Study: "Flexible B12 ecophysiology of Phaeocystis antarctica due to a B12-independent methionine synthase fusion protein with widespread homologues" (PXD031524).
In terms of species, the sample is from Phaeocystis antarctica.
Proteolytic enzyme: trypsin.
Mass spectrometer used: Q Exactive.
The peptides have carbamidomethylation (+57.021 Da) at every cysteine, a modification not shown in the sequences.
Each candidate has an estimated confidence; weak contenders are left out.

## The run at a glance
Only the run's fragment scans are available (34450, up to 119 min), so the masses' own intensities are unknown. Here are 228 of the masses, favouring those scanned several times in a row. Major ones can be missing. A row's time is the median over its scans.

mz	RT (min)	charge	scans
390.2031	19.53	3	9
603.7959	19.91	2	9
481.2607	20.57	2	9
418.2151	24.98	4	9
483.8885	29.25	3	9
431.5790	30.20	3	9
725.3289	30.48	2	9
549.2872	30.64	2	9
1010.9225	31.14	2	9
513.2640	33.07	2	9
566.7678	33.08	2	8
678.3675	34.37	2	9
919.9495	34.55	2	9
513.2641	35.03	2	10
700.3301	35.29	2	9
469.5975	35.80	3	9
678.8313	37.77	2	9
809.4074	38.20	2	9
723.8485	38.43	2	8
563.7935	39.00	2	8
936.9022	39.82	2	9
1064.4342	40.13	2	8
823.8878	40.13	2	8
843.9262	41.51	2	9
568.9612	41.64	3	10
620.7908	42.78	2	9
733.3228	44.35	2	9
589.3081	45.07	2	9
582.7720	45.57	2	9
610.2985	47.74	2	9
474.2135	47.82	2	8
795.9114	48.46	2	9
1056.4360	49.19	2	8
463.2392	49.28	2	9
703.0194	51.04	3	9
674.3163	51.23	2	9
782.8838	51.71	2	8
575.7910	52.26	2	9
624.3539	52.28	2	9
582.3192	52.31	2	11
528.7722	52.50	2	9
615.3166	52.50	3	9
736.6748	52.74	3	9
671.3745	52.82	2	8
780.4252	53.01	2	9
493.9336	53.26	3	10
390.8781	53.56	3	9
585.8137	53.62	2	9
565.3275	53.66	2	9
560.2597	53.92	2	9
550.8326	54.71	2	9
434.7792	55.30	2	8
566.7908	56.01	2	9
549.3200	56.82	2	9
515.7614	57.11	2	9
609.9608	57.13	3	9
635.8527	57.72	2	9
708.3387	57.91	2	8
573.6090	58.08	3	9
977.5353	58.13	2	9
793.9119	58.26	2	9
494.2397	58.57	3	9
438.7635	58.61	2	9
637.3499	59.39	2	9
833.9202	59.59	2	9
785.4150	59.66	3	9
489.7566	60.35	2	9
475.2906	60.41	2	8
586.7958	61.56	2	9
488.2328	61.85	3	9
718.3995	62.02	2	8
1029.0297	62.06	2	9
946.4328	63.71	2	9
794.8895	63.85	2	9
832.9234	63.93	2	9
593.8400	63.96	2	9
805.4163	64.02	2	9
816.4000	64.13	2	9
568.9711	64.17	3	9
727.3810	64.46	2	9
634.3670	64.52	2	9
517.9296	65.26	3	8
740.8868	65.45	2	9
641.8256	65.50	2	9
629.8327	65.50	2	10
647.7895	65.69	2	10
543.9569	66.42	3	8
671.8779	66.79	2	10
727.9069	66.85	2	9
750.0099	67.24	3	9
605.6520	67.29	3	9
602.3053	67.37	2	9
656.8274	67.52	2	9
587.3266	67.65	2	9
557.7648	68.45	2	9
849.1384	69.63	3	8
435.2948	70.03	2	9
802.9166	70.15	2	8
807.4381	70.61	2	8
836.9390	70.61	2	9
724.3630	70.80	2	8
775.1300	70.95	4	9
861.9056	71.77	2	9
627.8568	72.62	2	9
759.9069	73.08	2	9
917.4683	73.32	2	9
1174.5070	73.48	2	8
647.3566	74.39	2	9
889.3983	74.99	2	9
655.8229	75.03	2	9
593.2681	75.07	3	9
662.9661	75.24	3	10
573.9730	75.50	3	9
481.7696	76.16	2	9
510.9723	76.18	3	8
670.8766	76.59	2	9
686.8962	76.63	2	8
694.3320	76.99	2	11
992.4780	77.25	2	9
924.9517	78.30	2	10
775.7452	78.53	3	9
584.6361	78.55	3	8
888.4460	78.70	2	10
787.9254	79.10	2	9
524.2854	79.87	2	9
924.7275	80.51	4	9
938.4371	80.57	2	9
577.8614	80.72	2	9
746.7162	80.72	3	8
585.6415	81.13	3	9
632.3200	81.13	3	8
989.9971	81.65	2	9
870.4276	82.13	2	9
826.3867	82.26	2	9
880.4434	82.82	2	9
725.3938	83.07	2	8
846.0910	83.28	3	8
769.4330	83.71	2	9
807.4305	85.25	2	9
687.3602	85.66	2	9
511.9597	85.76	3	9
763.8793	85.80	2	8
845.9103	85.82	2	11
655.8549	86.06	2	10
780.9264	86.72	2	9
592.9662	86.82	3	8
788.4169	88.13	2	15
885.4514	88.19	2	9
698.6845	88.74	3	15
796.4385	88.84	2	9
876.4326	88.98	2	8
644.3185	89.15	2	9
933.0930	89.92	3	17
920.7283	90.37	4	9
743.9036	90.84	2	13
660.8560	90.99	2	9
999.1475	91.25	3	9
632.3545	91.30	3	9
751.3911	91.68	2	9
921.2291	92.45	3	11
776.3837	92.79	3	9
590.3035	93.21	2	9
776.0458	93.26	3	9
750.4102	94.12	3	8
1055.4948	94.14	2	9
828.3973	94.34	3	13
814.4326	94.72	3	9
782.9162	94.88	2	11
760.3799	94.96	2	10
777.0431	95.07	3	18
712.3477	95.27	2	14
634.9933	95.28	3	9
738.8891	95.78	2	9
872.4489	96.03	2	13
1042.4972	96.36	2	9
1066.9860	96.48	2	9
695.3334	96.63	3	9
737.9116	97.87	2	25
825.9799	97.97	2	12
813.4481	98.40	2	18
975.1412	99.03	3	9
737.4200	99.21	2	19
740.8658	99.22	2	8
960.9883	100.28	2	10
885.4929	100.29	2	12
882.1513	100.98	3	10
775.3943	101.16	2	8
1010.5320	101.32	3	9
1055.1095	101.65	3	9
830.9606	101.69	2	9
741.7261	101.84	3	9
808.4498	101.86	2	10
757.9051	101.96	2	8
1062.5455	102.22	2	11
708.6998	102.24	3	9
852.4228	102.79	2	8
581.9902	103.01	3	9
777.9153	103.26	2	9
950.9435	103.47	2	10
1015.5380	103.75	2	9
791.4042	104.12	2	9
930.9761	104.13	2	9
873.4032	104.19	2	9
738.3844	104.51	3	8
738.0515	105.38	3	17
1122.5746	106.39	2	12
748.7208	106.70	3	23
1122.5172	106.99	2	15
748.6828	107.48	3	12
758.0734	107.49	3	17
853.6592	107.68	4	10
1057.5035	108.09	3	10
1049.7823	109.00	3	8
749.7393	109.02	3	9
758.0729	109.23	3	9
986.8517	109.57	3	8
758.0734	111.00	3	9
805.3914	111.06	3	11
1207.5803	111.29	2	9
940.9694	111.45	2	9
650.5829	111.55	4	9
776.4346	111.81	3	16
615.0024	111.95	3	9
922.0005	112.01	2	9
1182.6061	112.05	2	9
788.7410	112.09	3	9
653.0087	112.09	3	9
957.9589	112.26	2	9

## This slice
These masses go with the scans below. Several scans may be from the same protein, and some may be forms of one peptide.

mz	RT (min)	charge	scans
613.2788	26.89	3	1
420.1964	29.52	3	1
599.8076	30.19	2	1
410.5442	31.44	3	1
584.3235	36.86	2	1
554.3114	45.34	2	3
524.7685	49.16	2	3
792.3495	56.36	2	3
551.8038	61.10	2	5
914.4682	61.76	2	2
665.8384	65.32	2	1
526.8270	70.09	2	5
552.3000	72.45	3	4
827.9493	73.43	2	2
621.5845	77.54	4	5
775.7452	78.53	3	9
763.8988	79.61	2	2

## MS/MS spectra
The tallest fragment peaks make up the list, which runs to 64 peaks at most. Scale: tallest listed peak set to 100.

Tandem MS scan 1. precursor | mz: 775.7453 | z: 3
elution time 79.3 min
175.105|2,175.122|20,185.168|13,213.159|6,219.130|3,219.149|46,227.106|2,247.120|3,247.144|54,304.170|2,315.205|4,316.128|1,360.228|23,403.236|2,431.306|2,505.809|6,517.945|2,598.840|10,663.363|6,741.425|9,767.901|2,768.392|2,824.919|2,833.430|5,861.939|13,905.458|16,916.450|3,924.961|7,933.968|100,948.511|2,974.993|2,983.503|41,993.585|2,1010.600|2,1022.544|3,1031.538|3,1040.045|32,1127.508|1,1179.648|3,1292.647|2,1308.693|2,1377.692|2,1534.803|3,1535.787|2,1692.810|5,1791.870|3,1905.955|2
Candidate peptides: {"FVLVGSGNPEEGELRPQLLDR": "99%"}
Peak annotations:
175.105|2 ?,175.122|20 ?,185.168|13 ?,213.159|6 internal VL,219.130|3 ?,219.149|46 a2,227.106|2 ?,247.120|3 ?,247.144|54 b2,304.170|2 ?,315.205|4 ?,316.128|1 internal GSGN,360.228|23 b3,403.236|2 ?,431.306|2 ?,505.809|6 y8^2+,517.945|2 ?,598.840|10 y10^2+,663.363|6 y11^2+,741.425|9 y6,767.901|2 y13-17^2+,768.392|2 ?,824.919|2 y14-17^2+,833.430|5 y14^2+,861.939|13 y15^2+,905.458|16 b17^2+,916.450|3 ?,924.961|7 y17-18^2+,933.968|100 y17^2+,948.511|2 ?,974.993|2 y18-17^2+,983.503|41 y18^2+,993.585|2 y8-17,1010.600|2 ?,1022.544|3 ?,1031.538|3 y19-17^2+,1040.045|32 y19^2+,1127.508|1 ?,1179.648|3 y10-17,1292.647|2 ?,1308.693|2 y11-17,1377.692|2 ?,1534.803|3 ?,1535.787|2 ?,1692.810|5 ?,1791.870|3 ?,1905.955|2 b18-17

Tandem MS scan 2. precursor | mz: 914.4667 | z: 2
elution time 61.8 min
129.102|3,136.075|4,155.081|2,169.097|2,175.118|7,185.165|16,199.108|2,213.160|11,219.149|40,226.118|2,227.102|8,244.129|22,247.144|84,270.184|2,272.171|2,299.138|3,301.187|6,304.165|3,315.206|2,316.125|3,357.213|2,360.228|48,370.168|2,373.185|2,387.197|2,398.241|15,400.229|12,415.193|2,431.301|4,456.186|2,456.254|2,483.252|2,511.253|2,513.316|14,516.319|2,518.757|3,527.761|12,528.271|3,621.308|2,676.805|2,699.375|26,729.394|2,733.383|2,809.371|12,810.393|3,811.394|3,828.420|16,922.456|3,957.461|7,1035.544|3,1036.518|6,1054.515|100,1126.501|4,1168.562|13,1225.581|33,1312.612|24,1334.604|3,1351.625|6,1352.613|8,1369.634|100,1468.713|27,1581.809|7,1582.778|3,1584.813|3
Relative to scan 1, this peptide measures about 497.30 Da lighter. Shared peaks include that scan's b2 and b3. Shifted by that mass: scan 1's y6 to 244.129 (y2 here).
Candidate peptides: {"FVLVGSGNPEEGELRPQ": "99%"}
Peak annotations:
129.102|3 ?,136.075|4 ?,155.081|2 ?,169.097|2 ?,175.118|7 ?,185.165|16 internal VL-28,199.108|2 ?,213.160|11 internal VL,219.149|40 a2,226.118|2 y2-18,227.102|8 y2-17,244.129|22 y2,247.144|84 b2,270.184|2 ?,272.171|2 ?,299.138|3 ?,301.187|6 ?,304.165|3 ?,315.206|2 ?,316.125|3 internal GSGN,357.213|2 internal LVGS,360.228|48 b3,370.168|2 ?,373.185|2 ?,387.197|2 ?,398.241|15 ?,400.229|12 y3,415.193|2 ?,431.301|4 ?,456.186|2 ?,456.254|2 internal GELR,483.252|2 ?,511.253|2 ?,513.316|14 y4,516.319|2 b5,518.757|3 y9-18^2+,527.761|12 y9^2+,528.271|3 ?,621.308|2 ?,676.805|2 y13-17^2+,699.375|26 y6,729.394|2 ?,733.383|2 ?,809.371|12 ?,810.393|3 ?,811.394|3 y7-17,828.420|16 y7,922.456|3 ?,957.461|7 y8,1035.544|3 ?,1036.518|6 ?,1054.515|100 y9,1126.501|4 ?,1168.562|13 y10,1225.581|33 y11,1312.612|24 y12,1334.604|3 ?,1351.625|6 y13-18,1352.613|8 y13-17,1369.634|100 y13,1468.713|27 y14,1581.809|7 ?,1582.778|3 ?,1584.813|3 b15

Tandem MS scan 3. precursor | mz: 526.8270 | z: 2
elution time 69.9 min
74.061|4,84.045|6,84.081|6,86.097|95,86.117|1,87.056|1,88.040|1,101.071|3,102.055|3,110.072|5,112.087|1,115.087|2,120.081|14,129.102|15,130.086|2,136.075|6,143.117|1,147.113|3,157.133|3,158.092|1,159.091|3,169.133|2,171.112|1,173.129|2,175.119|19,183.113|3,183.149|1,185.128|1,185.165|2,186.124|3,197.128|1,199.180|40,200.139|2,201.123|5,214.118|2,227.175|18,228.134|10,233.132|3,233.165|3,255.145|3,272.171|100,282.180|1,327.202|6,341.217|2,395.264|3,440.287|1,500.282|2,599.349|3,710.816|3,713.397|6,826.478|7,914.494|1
Candidate peptides: {"LILNVIDPR": "99%"}
Peak annotations:
74.061|4 ?,84.045|6 ?,84.081|6 ?,86.097|95 L/I immonium,86.117|1 ?,87.056|1 N immonium,88.040|1 D immonium,101.071|3 ?,102.055|3 ?,110.072|5 ?,112.087|1 R-17 immonium,115.087|2 ?,120.081|14 ?,129.102|15 ?,130.086|2 ?,136.075|6 ?,143.117|1 ?,147.113|3 ?,157.133|3 ?,158.092|1 y1-17,159.091|3 ?,169.133|2 ?,171.112|1 ?,173.129|2 ?,175.119|19 y1,183.113|3 ?,183.149|1 ?,185.128|1 ?,185.165|2 ?,186.124|3 internal NV-28,197.128|1 ?,199.180|40 a2,200.139|2 internal LN-28,201.123|5 ?,214.118|2 internal NV,227.175|18 b2,228.134|10 internal LN,233.132|3 ?,233.165|3 ?,255.145|3 y2-17,272.171|100 y2,282.180|1 ?,327.202|6 internal LNV,341.217|2 internal ILN,395.264|3 ?,440.287|1 internal ILNV,500.282|2 y4,599.349|3 y5,710.816|3 ?,713.397|6 y6,826.478|7 y7,914.494|1 ?

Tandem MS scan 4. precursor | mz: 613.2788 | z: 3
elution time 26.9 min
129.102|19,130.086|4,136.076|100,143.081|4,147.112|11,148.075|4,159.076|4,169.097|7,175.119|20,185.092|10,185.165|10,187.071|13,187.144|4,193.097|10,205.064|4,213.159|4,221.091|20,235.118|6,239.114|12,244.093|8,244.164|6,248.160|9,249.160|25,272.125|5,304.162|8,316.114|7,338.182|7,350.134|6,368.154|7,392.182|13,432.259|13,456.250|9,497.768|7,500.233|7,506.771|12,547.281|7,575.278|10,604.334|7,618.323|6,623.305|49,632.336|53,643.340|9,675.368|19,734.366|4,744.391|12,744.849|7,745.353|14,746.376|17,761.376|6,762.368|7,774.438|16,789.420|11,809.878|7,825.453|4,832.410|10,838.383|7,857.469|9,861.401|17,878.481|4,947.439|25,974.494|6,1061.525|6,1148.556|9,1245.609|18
Candidate peptides: {"YGEGGEPSSLDQADKER": "99%"}
Peak annotations:
129.102|19 ?,130.086|4 ?,136.076|100 Y immonium,143.081|4 ?,147.112|11 ?,148.075|4 ?,159.076|4 internal GE-28,169.097|7 ?,175.119|20 y1,185.092|10 internal PS,185.165|10 ?,187.071|13 internal GE,187.144|4 ?,193.097|10 a2,205.064|4 ?,213.159|4 ?,221.091|20 b2,235.118|6 ?,239.114|12 ?,244.093|8 internal DQ,244.164|6 ?,248.160|9 ?,249.160|25 ?,272.125|5 internal PSS,304.162|8 y2,316.114|7 ?,338.182|7 ?,350.134|6 b3,368.154|7 ?,392.182|13 ?,432.259|13 y3,456.250|9 ?,497.768|7 ?,500.233|7 internal PSSLD,506.771|12 ?,547.281|7 y4,575.278|10 ?,604.334|7 ?,618.323|6 y5,623.305|49 y11^2+,632.336|53 ?,643.340|9 ?,675.368|19 ?,734.366|4 ?,744.391|12 ?,744.849|7 y14^2+,745.353|14 ?,746.376|17 y6,761.376|6 ?,762.368|7 ?,774.438|16 ?,789.420|11 ?,809.878|7 ?,825.453|4 ?,832.410|10 ?,838.383|7 ?,857.469|9 ?,861.401|17 y7,878.481|4 ?,947.439|25 ?,974.494|6 y8,1061.525|6 y9,1148.556|9 y10,1245.609|18 y11

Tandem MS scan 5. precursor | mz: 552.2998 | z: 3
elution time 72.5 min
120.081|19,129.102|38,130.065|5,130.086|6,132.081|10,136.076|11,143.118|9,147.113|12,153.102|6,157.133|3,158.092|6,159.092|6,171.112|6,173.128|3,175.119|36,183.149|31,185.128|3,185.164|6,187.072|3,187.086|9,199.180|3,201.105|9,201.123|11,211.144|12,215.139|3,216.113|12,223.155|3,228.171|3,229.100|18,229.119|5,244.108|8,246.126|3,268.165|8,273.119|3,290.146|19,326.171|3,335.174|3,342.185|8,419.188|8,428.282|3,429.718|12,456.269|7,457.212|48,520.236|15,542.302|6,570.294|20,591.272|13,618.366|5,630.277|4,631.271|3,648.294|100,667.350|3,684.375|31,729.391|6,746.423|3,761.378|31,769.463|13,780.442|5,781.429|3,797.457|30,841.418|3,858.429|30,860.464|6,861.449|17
Candidate peptides: {"KVPMIDLPLGATEDR": "99%"}
Peak annotations:
120.081|19 ?,129.102|38 ?,130.065|5 ?,130.086|6 ?,132.081|10 ?,136.076|11 ?,143.118|9 internal LG-28,147.113|12 ?,153.102|6 ?,157.133|3 ?,158.092|6 y1-17,159.092|6 ?,171.112|6 internal LG,173.128|3 ?,175.119|36 y1,183.149|31 ?,185.128|3 ?,185.164|6 ?,187.072|3 ?,187.086|9 ?,199.180|3 ?,201.105|9 internal PM-28,201.123|11 internal ID-28,211.144|12 b2-17,215.139|3 ?,216.113|12 ?,223.155|3 ?,228.171|3 b2,229.100|18 internal PM,229.119|5 internal ID,244.108|8 ?,246.126|3 ?,268.165|8 internal PLG,273.119|3 y2-17,290.146|19 y2,326.171|3 internal DLP,335.174|3 ?,342.185|8 internal PMI,419.188|8 y3,428.282|3 ?,429.718|12 y8^2+,456.269|7 ?,457.212|48 internal PMID,520.236|15 y4,542.302|6 ?,570.294|20 internal PMIDL,591.272|13 y5,618.366|5 ?,630.277|4 y6-18,631.271|3 y6-17,648.294|100 y6,667.350|3 b6-17,684.375|31 b6,729.391|6 ?,746.423|3 ?,761.378|31 y7,769.463|13 a7,780.442|5 ?,781.429|3 ?,797.457|30 b7,841.418|3 ?,858.429|30 y8,860.464|6 ?,861.449|17 ?

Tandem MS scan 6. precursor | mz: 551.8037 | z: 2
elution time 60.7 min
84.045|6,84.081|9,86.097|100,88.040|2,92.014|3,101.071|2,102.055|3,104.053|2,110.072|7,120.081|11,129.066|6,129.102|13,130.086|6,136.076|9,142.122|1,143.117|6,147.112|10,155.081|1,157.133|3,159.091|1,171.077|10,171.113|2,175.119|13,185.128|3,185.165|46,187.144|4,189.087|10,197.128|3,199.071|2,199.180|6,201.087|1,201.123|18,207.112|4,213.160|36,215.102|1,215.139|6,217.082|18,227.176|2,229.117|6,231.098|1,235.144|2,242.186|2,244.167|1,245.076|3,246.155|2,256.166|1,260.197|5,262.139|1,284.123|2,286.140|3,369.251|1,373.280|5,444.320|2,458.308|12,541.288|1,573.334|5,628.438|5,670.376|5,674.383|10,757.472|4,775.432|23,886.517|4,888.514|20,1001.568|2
Candidate peptides: {"TDEEALALLK": "99%"}
Peak annotations:
84.045|6 E-18 immonium,84.081|9 K-17 immonium,86.097|100 L/I immonium,88.040|2 D immonium,92.014|3 ?,101.071|2 ?,102.055|3 E immonium,104.053|2 ?,110.072|7 ?,120.081|11 ?,129.066|6 ?,129.102|13 y1-18,130.086|6 y1-17,136.076|9 ?,142.122|1 ?,143.117|6 ?,147.112|10 y1,155.081|1 ?,157.133|3 ?,159.091|1 ?,171.077|10 ?,171.113|2 ?,175.119|13 ?,185.128|3 ?,185.165|46 ?,187.144|4 ?,189.087|10 a2,197.128|3 ?,199.071|2 b2-18,199.180|6 ?,201.087|1 ?,201.123|18 ?,207.112|4 ?,213.160|36 ?,215.102|1 ?,215.139|6 ?,217.082|18 b2,227.176|2 ?,229.117|6 ?,231.098|1 ?,235.144|2 ?,242.186|2 y2-18,244.167|1 ?,245.076|3 ?,246.155|2 ?,256.166|1 internal ALA,260.197|5 y2,262.139|1 ?,284.123|2 ?,286.140|3 ?,369.251|1 internal ALAL,373.280|5 y3,444.320|2 y4,458.308|12 ?,541.288|1 ?,573.334|5 ?,628.438|5 y6,670.376|5 ?,674.383|10 ?,757.472|4 y7,775.432|23 ?,886.517|4 y8,888.514|20 ?,1001.568|2 ?
Probable second peptide in the scan: VLITTDVLAR (2+, m/z 550.84): y1 175.119, b2 213.160, y2 246.155, y4 458.308, y5 573.334, y6 674.383, y7 775.432, y8 888.514

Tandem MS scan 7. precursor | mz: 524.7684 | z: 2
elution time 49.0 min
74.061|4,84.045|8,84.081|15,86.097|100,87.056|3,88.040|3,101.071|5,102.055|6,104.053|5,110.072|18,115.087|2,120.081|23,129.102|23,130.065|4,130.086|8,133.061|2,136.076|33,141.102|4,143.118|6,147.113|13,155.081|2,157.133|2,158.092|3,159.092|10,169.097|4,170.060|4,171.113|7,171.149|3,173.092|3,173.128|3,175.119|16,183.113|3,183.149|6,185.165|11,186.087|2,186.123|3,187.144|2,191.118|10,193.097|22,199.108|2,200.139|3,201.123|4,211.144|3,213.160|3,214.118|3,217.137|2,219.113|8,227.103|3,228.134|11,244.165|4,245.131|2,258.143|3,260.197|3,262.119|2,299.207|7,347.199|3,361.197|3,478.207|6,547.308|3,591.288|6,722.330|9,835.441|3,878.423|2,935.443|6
Candidate peptides: {"IGGVMIMGDR": "99%"}
Peak annotations:
74.061|4 ?,84.045|8 ?,84.081|15 ?,86.097|100 L/I immonium,87.056|3 ?,88.040|3 D immonium,101.071|5 ?,102.055|6 ?,104.053|5 M immonium,110.072|18 ?,115.087|2 ?,120.081|23 ?,129.102|23 ?,130.065|4 ?,130.086|8 ?,133.061|2 ?,136.076|33 ?,141.102|4 ?,143.118|6 a2,147.113|13 ?,155.081|2 ?,157.133|2 ?,158.092|3 y1-17,159.092|10 ?,169.097|4 ?,170.060|4 ?,171.113|7 b2,171.149|3 ?,173.092|3 ?,173.128|3 ?,175.119|16 y1,183.113|3 ?,183.149|6 ?,185.165|11 ?,186.087|2 ?,186.123|3 ?,187.144|2 ?,191.118|10 ?,193.097|22 ?,199.108|2 ?,200.139|3 a3,201.123|4 ?,211.144|3 ?,213.160|3 ?,214.118|3 internal GGV,217.137|2 ?,219.113|8 ?,227.103|3 ?,228.134|11 b3,244.165|4 ?,245.131|2 ?,258.143|3 ?,260.197|3 ?,262.119|2 ?,299.207|7 ?,347.199|3 ?,361.197|3 ?,478.207|6 y4,547.308|3 ?,591.288|6 y5,722.330|9 y6,835.441|3 ?,878.423|2 y8,935.443|6 y9

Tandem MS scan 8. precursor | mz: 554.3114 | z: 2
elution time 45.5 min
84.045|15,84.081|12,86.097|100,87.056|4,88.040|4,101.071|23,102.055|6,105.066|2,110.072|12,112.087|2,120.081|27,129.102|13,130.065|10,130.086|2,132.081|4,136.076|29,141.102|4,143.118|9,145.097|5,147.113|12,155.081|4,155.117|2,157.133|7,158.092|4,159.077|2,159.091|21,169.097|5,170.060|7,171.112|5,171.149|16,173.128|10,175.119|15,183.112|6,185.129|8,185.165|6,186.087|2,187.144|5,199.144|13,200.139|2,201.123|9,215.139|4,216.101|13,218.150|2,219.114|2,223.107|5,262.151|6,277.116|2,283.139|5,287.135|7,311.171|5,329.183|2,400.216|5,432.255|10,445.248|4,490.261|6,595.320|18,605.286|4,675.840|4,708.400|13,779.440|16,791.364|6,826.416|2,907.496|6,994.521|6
Candidate peptides: {"LSQALYGLSR": "99%"}
Peak annotations:
84.045|15 Q-17 immonium,84.081|12 ?,86.097|100 L/I immonium,87.056|4 ?,88.040|4 ?,101.071|23 Q immonium,102.055|6 ?,105.066|2 ?,110.072|12 ?,112.087|2 R-17 immonium,120.081|27 ?,129.102|13 ?,130.065|10 ?,130.086|2 ?,132.081|4 ?,136.076|29 Y immonium,141.102|4 ?,143.118|9 internal GL-28,145.097|5 ?,147.113|12 ?,155.081|4 ?,155.117|2 ?,157.133|7 internal AL-28,158.092|4 y1-17,159.077|2 ?,159.091|21 ?,169.097|5 ?,170.060|7 ?,171.112|5 internal GL,171.149|16 ?,173.128|10 a2,175.119|15 y1,183.112|6 b2-18,185.129|8 internal AL,185.165|6 ?,186.087|2 ?,187.144|5 ?,199.144|13 ?,200.139|2 ?,201.123|9 b2,215.139|4 ?,216.101|13 ?,218.150|2 ?,219.114|2 ?,223.107|5 ?,262.151|6 y2,277.116|2 ?,283.139|5 ?,287.135|7 internal SQA,311.171|5 b3-18,329.183|2 b3,400.216|5 b4,432.255|10 y4,445.248|4 y8-18^2+,490.261|6 ?,595.320|18 y5,605.286|4 ?,675.840|4 ?,708.400|13 y6,779.440|16 y7,791.364|6 ?,826.416|2 ?,907.496|6 y8,994.521|6 y9

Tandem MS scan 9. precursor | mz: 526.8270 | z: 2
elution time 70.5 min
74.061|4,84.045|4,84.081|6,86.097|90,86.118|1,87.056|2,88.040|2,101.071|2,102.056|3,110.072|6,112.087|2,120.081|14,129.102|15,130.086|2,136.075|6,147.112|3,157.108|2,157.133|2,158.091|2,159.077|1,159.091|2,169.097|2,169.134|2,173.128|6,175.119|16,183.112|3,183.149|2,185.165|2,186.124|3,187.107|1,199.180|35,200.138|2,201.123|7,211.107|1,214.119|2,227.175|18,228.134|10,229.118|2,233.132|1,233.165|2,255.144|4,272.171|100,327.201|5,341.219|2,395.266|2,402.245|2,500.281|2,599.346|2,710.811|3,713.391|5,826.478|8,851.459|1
The same precursor as scan 3. The peaks in common include that scan's b2, y1, y2, y4, y5, y6 and y7.
Candidate peptides: {"LILNVIDPR": "99%"}
Peak annotations:
74.061|4 ?,84.045|4 ?,84.081|6 ?,86.097|90 L/I immonium,86.118|1 ?,87.056|2 N immonium,88.040|2 D immonium,101.071|2 ?,102.056|3 ?,110.072|6 ?,112.087|2 R-17 immonium,120.081|14 ?,129.102|15 ?,130.086|2 ?,136.075|6 ?,147.112|3 ?,157.108|2 y1-18,157.133|2 ?,158.091|2 y1-17,159.077|1 ?,159.091|2 ?,169.097|2 ?,169.134|2 ?,173.128|6 ?,175.119|16 y1,183.112|3 ?,183.149|2 ?,185.165|2 ?,186.124|3 internal NV-28,187.107|1 ?,199.180|35 a2,200.138|2 internal LN-28,201.123|7 internal ID-28,211.107|1 ?,214.119|2 internal NV,227.175|18 b2,228.134|10 internal LN,229.118|2 internal ID,233.132|1 ?,233.165|2 ?,255.144|4 y2-17,272.171|100 y2,327.201|5 internal LNV,341.219|2 internal ILN,395.266|2 ?,402.245|2 ?,500.281|2 y4,599.346|2 y5,710.811|3 ?,713.391|5 y6,826.478|8 y7,851.459|1 ?

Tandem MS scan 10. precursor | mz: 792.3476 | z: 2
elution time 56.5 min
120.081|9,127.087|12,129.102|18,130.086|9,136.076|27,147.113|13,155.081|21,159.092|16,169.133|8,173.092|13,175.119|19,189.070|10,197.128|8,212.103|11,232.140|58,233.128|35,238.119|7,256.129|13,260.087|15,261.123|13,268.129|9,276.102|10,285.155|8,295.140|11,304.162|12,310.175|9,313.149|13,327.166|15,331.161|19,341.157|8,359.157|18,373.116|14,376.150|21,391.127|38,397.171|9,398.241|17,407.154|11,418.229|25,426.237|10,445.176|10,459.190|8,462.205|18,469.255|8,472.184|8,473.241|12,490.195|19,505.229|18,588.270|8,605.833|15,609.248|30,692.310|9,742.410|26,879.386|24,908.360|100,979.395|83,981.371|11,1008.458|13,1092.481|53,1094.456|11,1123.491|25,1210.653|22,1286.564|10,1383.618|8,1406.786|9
Candidate peptides: {"MGSDVIAPSDMMDGR via the M+2 peak": "99%"}
Peak annotations:
120.081|9 ?,127.087|12 ?,129.102|18 ?,130.086|9 ?,136.076|27 ?,147.113|13 ?,155.081|21 ?,159.092|16 ?,169.133|8 ?,173.092|13 ?,175.119|19 y1,189.070|10 b2,197.128|8 ?,212.103|11 ?,232.140|58 y2,233.128|35 ?,238.119|7 internal APS-18,256.129|13 internal APS,260.087|15 internal GSD,261.123|13 ?,268.129|9 ?,276.102|10 b3,285.155|8 ?,295.140|11 ?,304.162|12 ?,310.175|9 ?,313.149|13 ?,327.166|15 ?,331.161|19 ?,341.157|8 ?,359.157|18 internal GSDV,373.116|14 b4-18,376.150|21 ?,391.127|38 b4,397.171|9 ?,398.241|17 ?,407.154|11 ?,418.229|25 ?,426.237|10 ?,445.176|10 ?,459.190|8 ?,462.205|18 a5,469.255|8 ?,472.184|8 b5-18,473.241|12 ?,490.195|19 b5,505.229|18 ?,588.270|8 ?,605.833|15 ?,609.248|30 y5,692.310|9 ?,742.410|26 ?,879.386|24 ?,908.360|100 y8,979.395|83 y9,981.371|11 ?,1008.458|13 ?,1092.481|53 y10,1094.456|11 ?,1123.491|25 ?,1210.653|22 ?,1286.564|10 ?,1383.618|8 ?,1406.786|9 ?

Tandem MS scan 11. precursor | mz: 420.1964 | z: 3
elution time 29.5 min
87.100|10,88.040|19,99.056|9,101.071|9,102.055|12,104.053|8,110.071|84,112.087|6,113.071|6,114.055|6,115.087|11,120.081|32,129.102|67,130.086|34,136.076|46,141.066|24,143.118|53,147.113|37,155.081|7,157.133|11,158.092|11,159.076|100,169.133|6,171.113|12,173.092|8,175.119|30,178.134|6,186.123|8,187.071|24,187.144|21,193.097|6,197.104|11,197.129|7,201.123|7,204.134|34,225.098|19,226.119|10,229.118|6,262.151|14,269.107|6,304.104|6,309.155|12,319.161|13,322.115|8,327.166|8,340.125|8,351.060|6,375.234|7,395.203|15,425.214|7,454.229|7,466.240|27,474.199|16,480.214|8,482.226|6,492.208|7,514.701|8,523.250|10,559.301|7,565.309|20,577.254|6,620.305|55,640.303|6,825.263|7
Candidate peptides: {"DALDSHPGFGDK": "98%"}
Peak annotations:
87.100|10 ?,88.040|19 a1,99.056|9 ?,101.071|9 ?,102.055|12 ?,104.053|8 ?,110.071|84 H immonium,112.087|6 ?,113.071|6 ?,114.055|6 ?,115.087|11 ?,120.081|32 F immonium,129.102|67 y1-18,130.086|34 y1-17,136.076|46 ?,141.066|24 ?,143.118|53 ?,147.113|37 y1,155.081|7 ?,157.133|11 ?,158.092|11 ?,159.076|100 a2,169.133|6 ?,171.113|12 ?,173.092|8 ?,175.119|30 ?,178.134|6 ?,186.123|8 ?,187.071|24 b2,187.144|21 ?,193.097|6 ?,197.104|11 ?,197.129|7 ?,201.123|7 ?,204.134|34 ?,225.098|19 ?,226.119|10 ?,229.118|6 ?,262.151|14 ?,269.107|6 ?,304.104|6 ?,309.155|12 ?,319.161|13 y3,322.115|8 internal DSH-18,327.166|8 ?,340.125|8 internal DSH,351.060|6 ?,375.234|7 ?,395.203|15 ?,425.214|7 ?,454.229|7 ?,466.240|27 ?,474.199|16 internal PGFGD,480.214|8 y9^2+,482.226|6 ?,492.208|7 ?,514.701|8 ?,523.250|10 y5,559.301|7 ?,565.309|20 ?,577.254|6 ?,620.305|55 y6,640.303|6 ?,825.263|7 ?

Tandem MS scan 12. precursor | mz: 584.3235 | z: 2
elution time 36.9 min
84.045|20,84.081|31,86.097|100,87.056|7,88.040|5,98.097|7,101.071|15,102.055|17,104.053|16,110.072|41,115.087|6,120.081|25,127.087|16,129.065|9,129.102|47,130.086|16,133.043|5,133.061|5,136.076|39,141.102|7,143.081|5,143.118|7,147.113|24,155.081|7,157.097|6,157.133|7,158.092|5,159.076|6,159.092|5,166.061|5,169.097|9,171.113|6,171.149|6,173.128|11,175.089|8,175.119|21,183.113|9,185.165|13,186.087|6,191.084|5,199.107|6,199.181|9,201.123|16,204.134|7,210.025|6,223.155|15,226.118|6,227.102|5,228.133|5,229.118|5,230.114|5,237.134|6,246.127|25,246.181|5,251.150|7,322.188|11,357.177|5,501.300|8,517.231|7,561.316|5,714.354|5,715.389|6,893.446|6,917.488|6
Candidate peptides: {"HIEVQVLSDK": "90%"}
Peak annotations:
84.045|20 E-18 immonium,84.081|31 K-17 immonium,86.097|100 L/I immonium,87.056|7 ?,88.040|5 D immonium,98.097|7 ?,101.071|15 Q immonium,102.055|17 E immonium,104.053|16 ?,110.072|41 H immonium,115.087|6 ?,120.081|25 ?,127.087|16 ?,129.065|9 ?,129.102|47 y1-18,130.086|16 y1-17,133.043|5 ?,133.061|5 ?,136.076|39 ?,141.102|7 ?,143.081|5 ?,143.118|7 ?,147.113|24 y1,155.081|7 ?,157.097|6 ?,157.133|7 ?,158.092|5 ?,159.076|6 ?,159.092|5 ?,166.061|5 ?,169.097|9 ?,171.113|6 ?,171.149|6 ?,173.128|11 ?,175.089|8 ?,175.119|21 ?,183.113|9 ?,185.165|13 ?,186.087|6 ?,191.084|5 ?,199.107|6 ?,199.181|9 ?,201.123|16 ?,204.134|7 ?,210.025|6 ?,223.155|15 a2,226.118|6 ?,227.102|5 ?,228.133|5 ?,229.118|5 ?,230.114|5 ?,237.134|6 ?,246.127|25 ?,246.181|5 ?,251.150|7 b2,322.188|11 ?,357.177|5 internal EVQ,501.300|8 ?,517.231|7 ?,561.316|5 y5,714.354|5 ?,715.389|6 ?,893.446|6 ?,917.488|6 y8

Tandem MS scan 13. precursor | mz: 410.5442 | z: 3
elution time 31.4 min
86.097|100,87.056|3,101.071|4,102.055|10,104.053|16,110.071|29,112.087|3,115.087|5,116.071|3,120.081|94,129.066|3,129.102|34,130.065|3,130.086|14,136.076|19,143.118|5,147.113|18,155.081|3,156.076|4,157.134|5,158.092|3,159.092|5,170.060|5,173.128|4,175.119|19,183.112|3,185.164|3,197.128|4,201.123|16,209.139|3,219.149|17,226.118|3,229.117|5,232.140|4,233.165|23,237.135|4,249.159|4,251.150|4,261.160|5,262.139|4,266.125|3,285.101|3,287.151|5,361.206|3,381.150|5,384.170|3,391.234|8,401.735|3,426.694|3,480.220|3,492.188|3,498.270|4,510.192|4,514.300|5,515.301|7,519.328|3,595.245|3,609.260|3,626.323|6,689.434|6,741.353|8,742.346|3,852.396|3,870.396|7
Candidate peptides: {"LFVEDGAHVDK": "99%"}
Peak annotations:
86.097|100 L/I immonium,87.056|3 ?,101.071|4 internal GA-28,102.055|10 E immonium,104.053|16 ?,110.071|29 H immonium,112.087|3 ?,115.087|5 ?,116.071|3 ?,120.081|94 F immonium,129.066|3 internal GA,129.102|34 y1-18,130.065|3 ?,130.086|14 y1-17,136.076|19 ?,143.118|5 ?,147.113|18 y1,155.081|3 ?,156.076|4 ?,157.134|5 ?,158.092|3 ?,159.092|5 ?,170.060|5 ?,173.128|4 ?,175.119|19 ?,183.112|3 ?,185.164|3 ?,197.128|4 ?,201.123|16 internal VE-28,209.139|3 internal HV-28,219.149|17 ?,226.118|3 ?,229.117|5 internal VE,232.140|4 ?,233.165|23 a2,237.135|4 internal HV,249.159|4 ?,251.150|4 ?,261.160|5 b2,262.139|4 y2,266.125|3 internal GAH,285.101|3 ?,287.151|5 ?,361.206|3 y3,381.150|5 internal DGAH,384.170|3 ?,391.234|8 ?,401.735|3 ?,426.694|3 y8-18^2+,480.220|3 ?,492.188|3 ?,498.270|4 y4,510.192|4 ?,514.300|5 ?,515.301|7 ?,519.328|3 ?,595.245|3 ?,609.260|3 ?,626.323|6 y6,689.434|6 ?,741.353|8 y7,742.346|3 ?,852.396|3 ?,870.396|7 y8

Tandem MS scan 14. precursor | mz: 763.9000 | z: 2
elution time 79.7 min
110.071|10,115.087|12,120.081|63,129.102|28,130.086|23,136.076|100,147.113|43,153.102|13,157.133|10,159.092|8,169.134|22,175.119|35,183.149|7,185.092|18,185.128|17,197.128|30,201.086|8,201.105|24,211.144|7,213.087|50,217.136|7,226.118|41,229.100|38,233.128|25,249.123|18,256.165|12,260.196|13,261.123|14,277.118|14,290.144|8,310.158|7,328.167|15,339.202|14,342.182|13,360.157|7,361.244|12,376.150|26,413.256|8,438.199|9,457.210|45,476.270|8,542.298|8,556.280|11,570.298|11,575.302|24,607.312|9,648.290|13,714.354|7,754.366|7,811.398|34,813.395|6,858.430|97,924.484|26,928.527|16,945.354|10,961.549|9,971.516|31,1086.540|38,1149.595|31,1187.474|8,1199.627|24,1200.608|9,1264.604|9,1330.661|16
Compared with scan 5, this peptide measures about 128.09 Da lighter. The peaks in common include scan 5's y1, y2, y6 and y8. Shifted by that mass: scan 5's b6 to 556.280 (b5 here).
Candidate peptides: {"VPMIDLPLGATEDR": "99%"}
Peak annotations:
110.071|10 ?,115.087|12 ?,120.081|63 ?,129.102|28 ?,130.086|23 ?,136.076|100 ?,147.113|43 ?,153.102|13 ?,157.133|10 ?,159.092|8 ?,169.134|22 a2,175.119|35 y1,183.149|7 ?,185.092|18 ?,185.128|17 ?,197.128|30 b2,201.086|8 ?,201.105|24 ?,211.144|7 ?,213.087|50 ?,217.136|7 ?,226.118|41 ?,229.100|38 ?,233.128|25 ?,249.123|18 ?,256.165|12 ?,260.196|13 ?,261.123|14 ?,277.118|14 ?,290.144|8 y2,310.158|7 b3-18,328.167|15 b3,339.202|14 internal PLGA,342.182|13 internal PMI,360.157|7 internal MID,361.244|12 ?,376.150|26 ?,413.256|8 ?,438.199|9 ?,457.210|45 internal PMID,476.270|8 ?,542.298|8 ?,556.280|11 b5,570.298|11 internal PMIDL,575.302|24 ?,607.312|9 ?,648.290|13 y6,714.354|7 y13^2+,754.366|7 ?,811.398|34 ?,813.395|6 ?,858.430|97 y8,924.484|26 ?,928.527|16 ?,945.354|10 ?,961.549|9 ?,971.516|31 y9,1086.540|38 y10,1149.595|31 ?,1187.474|8 ?,1199.627|24 y11,1200.608|9 ?,1264.604|9 ?,1330.661|16 y12
Probable second peptide in the scan: YPDPQLGFMDTIK (2+, m/z 762.87): y1 147.113, y2 260.196, b2 261.123, y3 361.244, b3 376.150, y4 476.270, y5 607.312, y7 811.398, y8 924.484, y10 1149.595

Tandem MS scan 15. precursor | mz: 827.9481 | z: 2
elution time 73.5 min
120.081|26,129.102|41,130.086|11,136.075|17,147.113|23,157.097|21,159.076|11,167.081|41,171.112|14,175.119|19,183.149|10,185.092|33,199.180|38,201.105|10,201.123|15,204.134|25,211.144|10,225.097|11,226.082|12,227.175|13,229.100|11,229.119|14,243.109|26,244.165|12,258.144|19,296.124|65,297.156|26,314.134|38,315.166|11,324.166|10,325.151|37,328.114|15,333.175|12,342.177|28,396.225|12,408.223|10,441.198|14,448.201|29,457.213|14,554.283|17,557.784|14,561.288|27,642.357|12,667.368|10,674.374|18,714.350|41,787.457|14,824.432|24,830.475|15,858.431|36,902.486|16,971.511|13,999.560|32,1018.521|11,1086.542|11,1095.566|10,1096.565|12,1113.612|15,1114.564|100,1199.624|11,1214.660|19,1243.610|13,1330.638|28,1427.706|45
Against scan 14, this peptide measures about 128.10 Da heavier. Shared peaks include scan 14's y1, y8, y9, y10 and y11.
Candidate peptides: {"KVPMIDLPLGATEDR": "90%"}
Peak annotations:
120.081|26 ?,129.102|41 ?,130.086|11 ?,136.075|17 ?,147.113|23 ?,157.097|21 ?,159.076|11 ?,167.081|41 ?,171.112|14 ?,175.119|19 y1,183.149|10 ?,185.092|33 ?,199.180|38 ?,201.105|10 ?,201.123|15 ?,204.134|25 ?,211.144|10 b2-17,225.097|11 ?,226.082|12 ?,227.175|13 ?,229.100|11 ?,229.119|14 ?,243.109|26 ?,244.165|12 ?,258.144|19 ?,296.124|65 ?,297.156|26 ?,314.134|38 ?,315.166|11 ?,324.166|10 ?,325.151|37 ?,328.114|15 ?,333.175|12 ?,342.177|28 ?,396.225|12 ?,408.223|10 ?,441.198|14 ?,448.201|29 ?,457.213|14 ?,554.283|17 ?,557.784|14 ?,561.288|27 ?,642.357|12 ?,667.368|10 ?,674.374|18 b13-18^2+,714.350|41 ?,787.457|14 ?,824.432|24 ?,830.475|15 ?,858.431|36 y8,902.486|16 ?,971.511|13 y9,999.560|32 ?,1018.521|11 ?,1086.542|11 y10,1095.566|10 ?,1096.565|12 ?,1113.612|15 ?,1114.564|100 ?,1199.624|11 y11,1214.660|19 ?,1243.610|13 ?,1330.638|28 ?,1427.706|45 y13

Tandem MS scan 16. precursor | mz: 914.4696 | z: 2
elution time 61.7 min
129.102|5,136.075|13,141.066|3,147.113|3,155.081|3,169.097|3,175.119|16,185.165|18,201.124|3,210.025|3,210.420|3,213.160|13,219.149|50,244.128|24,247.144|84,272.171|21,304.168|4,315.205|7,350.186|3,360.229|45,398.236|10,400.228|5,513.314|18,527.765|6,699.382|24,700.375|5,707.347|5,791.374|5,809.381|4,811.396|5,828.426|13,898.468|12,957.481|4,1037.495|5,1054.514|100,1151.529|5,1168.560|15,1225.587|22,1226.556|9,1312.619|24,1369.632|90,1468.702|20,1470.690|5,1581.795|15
Same precursor as scan 2 and at about the same time. Recurring here: that scan's y8, y9, y9^2+, y10, y11, y12, y13 and y14.
Candidate peptides: {"FVLVGSGNPEEGELRPQ": "99%"}
Peak annotations:
129.102|5 ?,136.075|13 ?,141.066|3 ?,147.113|3 ?,155.081|3 ?,169.097|3 ?,175.119|16 ?,185.165|18 internal VL-28,201.124|3 ?,210.025|3 ?,210.420|3 ?,213.160|13 internal VL,219.149|50 a2,244.128|24 y2,247.144|84 b2,272.171|21 ?,304.168|4 ?,315.205|7 ?,350.186|3 ?,360.229|45 b3,398.236|10 ?,400.228|5 y3,513.314|18 y4,527.765|6 y9^2+,699.382|24 y6,700.375|5 ?,707.347|5 ?,791.374|5 ?,809.381|4 ?,811.396|5 y7-17,828.426|13 y7,898.468|12 ?,957.481|4 y8,1037.495|5 y9-17,1054.514|100 y9,1151.529|5 y10-17,1168.560|15 y10,1225.587|22 y11,1226.556|9 ?,1312.619|24 y12,1369.632|90 y13,1468.702|20 y14,1470.690|5 ?,1581.795|15 y15

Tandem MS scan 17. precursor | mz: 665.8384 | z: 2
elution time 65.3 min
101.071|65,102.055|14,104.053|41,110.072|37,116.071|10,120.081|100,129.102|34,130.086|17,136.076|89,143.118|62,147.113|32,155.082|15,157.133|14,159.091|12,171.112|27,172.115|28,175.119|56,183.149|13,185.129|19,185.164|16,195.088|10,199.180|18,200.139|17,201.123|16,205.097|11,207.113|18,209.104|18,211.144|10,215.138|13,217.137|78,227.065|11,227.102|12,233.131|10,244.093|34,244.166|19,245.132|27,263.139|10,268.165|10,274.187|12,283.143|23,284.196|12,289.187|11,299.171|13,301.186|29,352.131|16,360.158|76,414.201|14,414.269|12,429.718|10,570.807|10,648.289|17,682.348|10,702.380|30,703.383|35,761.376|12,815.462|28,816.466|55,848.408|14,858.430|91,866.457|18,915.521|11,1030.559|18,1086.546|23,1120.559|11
Relative to scan 14, the neutral mass is about 196.12 Da lighter. The peaks in common include scan 14's y1, y6, y8 and y10. Moved by the same mass: that scan's b5 to 360.158 (b3 here).
Candidate peptides: {"MIDLPLGATEDR": "99%"}
Peak annotations:
101.071|65 ?,102.055|14 E immonium,104.053|41 M immonium,110.072|37 ?,116.071|10 ?,120.081|100 ?,129.102|34 ?,130.086|17 ?,136.076|89 ?,143.118|62 ?,147.113|32 ?,155.082|15 ?,157.133|14 ?,159.091|12 ?,171.112|27 ?,172.115|28 ?,175.119|56 y1,183.149|13 ?,185.129|19 ?,185.164|16 ?,195.088|10 ?,199.180|18 ?,200.139|17 ?,201.123|16 ?,205.097|11 ?,207.113|18 ?,209.104|18 ?,211.144|10 ?,215.138|13 ?,217.137|78 a2,227.065|11 ?,227.102|12 ?,233.131|10 ?,244.093|34 ?,244.166|19 ?,245.132|27 b2,263.139|10 ?,268.165|10 internal PLG,274.187|12 ?,283.143|23 ?,284.196|12 ?,289.187|11 ?,299.171|13 ?,301.186|29 ?,352.131|16 ?,360.158|76 b3,414.201|14 ?,414.269|12 ?,429.718|10 y8^2+,570.807|10 ?,648.289|17 y6,682.348|10 ?,702.380|30 ?,703.383|35 ?,761.376|12 y7,815.462|28 ?,816.466|55 ?,848.408|14 ?,858.430|91 y8,866.457|18 ?,915.521|11 ?,1030.559|18 ?,1086.546|23 y10,1120.559|11 ?

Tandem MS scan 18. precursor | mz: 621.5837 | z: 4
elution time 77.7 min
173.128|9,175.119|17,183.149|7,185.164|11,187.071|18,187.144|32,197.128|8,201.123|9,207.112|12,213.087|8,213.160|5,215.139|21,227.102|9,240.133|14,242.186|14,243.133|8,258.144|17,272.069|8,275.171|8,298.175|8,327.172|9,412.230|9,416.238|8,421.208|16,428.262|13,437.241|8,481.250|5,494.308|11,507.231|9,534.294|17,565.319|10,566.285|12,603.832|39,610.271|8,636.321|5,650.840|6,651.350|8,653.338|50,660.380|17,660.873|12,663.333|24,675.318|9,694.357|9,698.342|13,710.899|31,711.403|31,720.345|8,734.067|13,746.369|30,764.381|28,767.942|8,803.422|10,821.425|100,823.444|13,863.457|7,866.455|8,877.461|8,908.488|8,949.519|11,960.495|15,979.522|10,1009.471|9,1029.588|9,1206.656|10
Candidate peptides: {"DAPPPELETITLGSLKPAPGSHQK": "90%"}
Peak annotations:
173.128|9 ?,175.119|17 ?,183.149|7 ?,185.164|11 ?,187.071|18 b2,187.144|32 ?,197.128|8 ?,201.123|9 ?,207.112|12 ?,213.087|8 ?,213.160|5 ?,215.139|21 ?,227.102|9 ?,240.133|14 ?,242.186|14 ?,243.133|8 ?,258.144|17 y2-17,272.069|8 ?,275.171|8 y2,298.175|8 ?,327.172|9 y6^2+,412.230|9 y3,416.238|8 ?,421.208|16 internal PPPE,428.262|13 ?,437.241|8 internal PPEL,481.250|5 y4-18,494.308|11 ?,507.231|9 internal PGSHQ,534.294|17 internal PPPEL,565.319|10 ?,566.285|12 internal PPELE,603.832|39 y12^2+,610.271|8 ?,636.321|5 ?,650.840|6 ?,651.350|8 ?,653.338|50 y6,660.380|17 y13^2+,660.873|12 ?,663.333|24 internal PPPELE,675.318|9 ?,694.357|9 ?,698.342|13 ?,710.899|31 y14^2+,711.403|31 y14^2+ isotope,720.345|8 ?,734.067|13 y21^3+,746.369|30 ?,764.381|28 ?,767.942|8 ?,803.422|10 y8-18,821.425|100 y8,823.444|13 b16-17^2+,863.457|7 ?,866.455|8 ?,877.461|8 ?,908.488|8 ?,949.519|11 y9,960.495|15 ?,979.522|10 ?,1009.471|9 ?,1029.588|9 ?,1206.656|10 y12

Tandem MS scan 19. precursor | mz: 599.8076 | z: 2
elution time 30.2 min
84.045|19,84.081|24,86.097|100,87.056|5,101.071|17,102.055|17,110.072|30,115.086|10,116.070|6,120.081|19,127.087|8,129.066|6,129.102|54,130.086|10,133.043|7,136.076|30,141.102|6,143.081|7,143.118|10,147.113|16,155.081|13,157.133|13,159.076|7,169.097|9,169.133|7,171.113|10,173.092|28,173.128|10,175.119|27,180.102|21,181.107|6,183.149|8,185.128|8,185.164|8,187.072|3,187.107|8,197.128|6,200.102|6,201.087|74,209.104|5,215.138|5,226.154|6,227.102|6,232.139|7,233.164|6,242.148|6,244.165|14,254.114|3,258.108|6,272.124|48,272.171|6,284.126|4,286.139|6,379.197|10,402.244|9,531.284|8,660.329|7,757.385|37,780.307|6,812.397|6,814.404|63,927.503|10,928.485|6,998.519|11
Candidate peptides: {"AEALGPEEAGVR": "99%"}
Peak annotations:
84.045|19 E-18 immonium,84.081|24 ?,86.097|100 L/I immonium,87.056|5 ?,101.071|17 internal AG-28,102.055|17 E immonium,110.072|30 ?,115.086|10 ?,116.070|6 ?,120.081|19 ?,127.087|8 internal GP-28,129.066|6 internal AG,129.102|54 ?,130.086|10 ?,133.043|7 ?,136.076|30 ?,141.102|6 ?,143.081|7 ?,143.118|10 internal LG-28,147.113|16 ?,155.081|13 internal GP,157.133|13 internal AL-28,159.076|7 ?,169.097|9 ?,169.133|7 ?,171.113|10 internal LG,173.092|28 a2,173.128|10 ?,175.119|27 y1,180.102|21 ?,181.107|6 ?,183.149|8 ?,185.128|8 internal AL,185.164|8 ?,187.072|3 ?,187.107|8 ?,197.128|6 ?,200.102|6 ?,201.087|74 b2,209.104|5 ?,215.138|5 ?,226.154|6 ?,227.102|6 internal PE,232.139|7 ?,233.164|6 ?,242.148|6 internal ALG,244.165|14 ?,254.114|3 b3-18,258.108|6 internal EAG,272.124|48 b3,272.171|6 ?,284.126|4 internal GPE,286.139|6 ?,379.197|10 y7^2+,402.244|9 y4,531.284|8 y5,660.329|7 y6,757.385|37 y7,780.307|6 ?,812.397|6 ?,814.404|63 y8,927.503|10 y9,928.485|6 ?,998.519|11 y10

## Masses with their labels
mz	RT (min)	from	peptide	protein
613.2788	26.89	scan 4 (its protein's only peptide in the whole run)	YGEGGEPSSLDQADKER	Uncharacterized protein (A0A7S0HRP1) (rests on one peptide)
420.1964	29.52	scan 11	DALDSHPGFGDK	Delta-aminolevulinic acid dehydratase (A0A7S0EJM0)
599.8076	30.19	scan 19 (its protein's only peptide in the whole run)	AEALGPEEAGVR	RNA helicase aquarius N-terminal domain-containing protein (A0A7S0E272) (rests on one peptide)
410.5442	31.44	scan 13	LFVEDGAHVDK	biotin carboxylase (A0A7S0HS30)
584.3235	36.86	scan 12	HIEVQVLSDK	biotin carboxylase (A0A7S0HS30)
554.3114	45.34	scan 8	LSQALYGLSR	rpl6
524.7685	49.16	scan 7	IGGVMIMGDR	chlI
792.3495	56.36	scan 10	MGSDVIAPSDMMDGR via the M+2 peak	Delta-aminolevulinic acid dehydratase (A0A7S0EJM0)
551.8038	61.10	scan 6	TDEEALALLK	rpl5
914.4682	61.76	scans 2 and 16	FVLVGSGNPEEGELRPQ	chlI
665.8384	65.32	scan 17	MIDLPLGATEDR	chlI
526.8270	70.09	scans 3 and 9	LILNVIDPR	chlI
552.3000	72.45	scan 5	KVPMIDLPLGATEDR	chlI
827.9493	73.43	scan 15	KVPMIDLPLGATEDR	chlI
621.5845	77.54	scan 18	DAPPPELETITLGSLKPAPGSHQK	Large ribosomal subunit protein uL15/eL18 domain-containing protein (A0A7S0HXP0)
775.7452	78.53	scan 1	FVLVGSGNPEEGELRPQLLDR	chlI
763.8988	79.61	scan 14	VPMIDLPLGATEDR	chlI

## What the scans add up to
- Scans 1, 2, 3, 5, 7, 9, 14, 15, 16 and 17: 7 peptides of Mg-protoporphyrin IX chelatase (chlI, G9FIB3). These scans cover residues 32-50, 106-120 and 191-211 of its 353 residues.
- Scans 10 and 11: 2 peptides of Delta-aminolevulinic acid dehydratase (PANT1444_LOCUS9313, A0A7S0EJM0). These scans cover residues 220-234 and 269-280 of its 391 residues.
- Scans 12 and 13: 2 peptides of biotin carboxylase (PANT1444_LOCUS14223, A0A7S0HS30). These scans cover residues 45-54 and 456-466 of its 617 residues.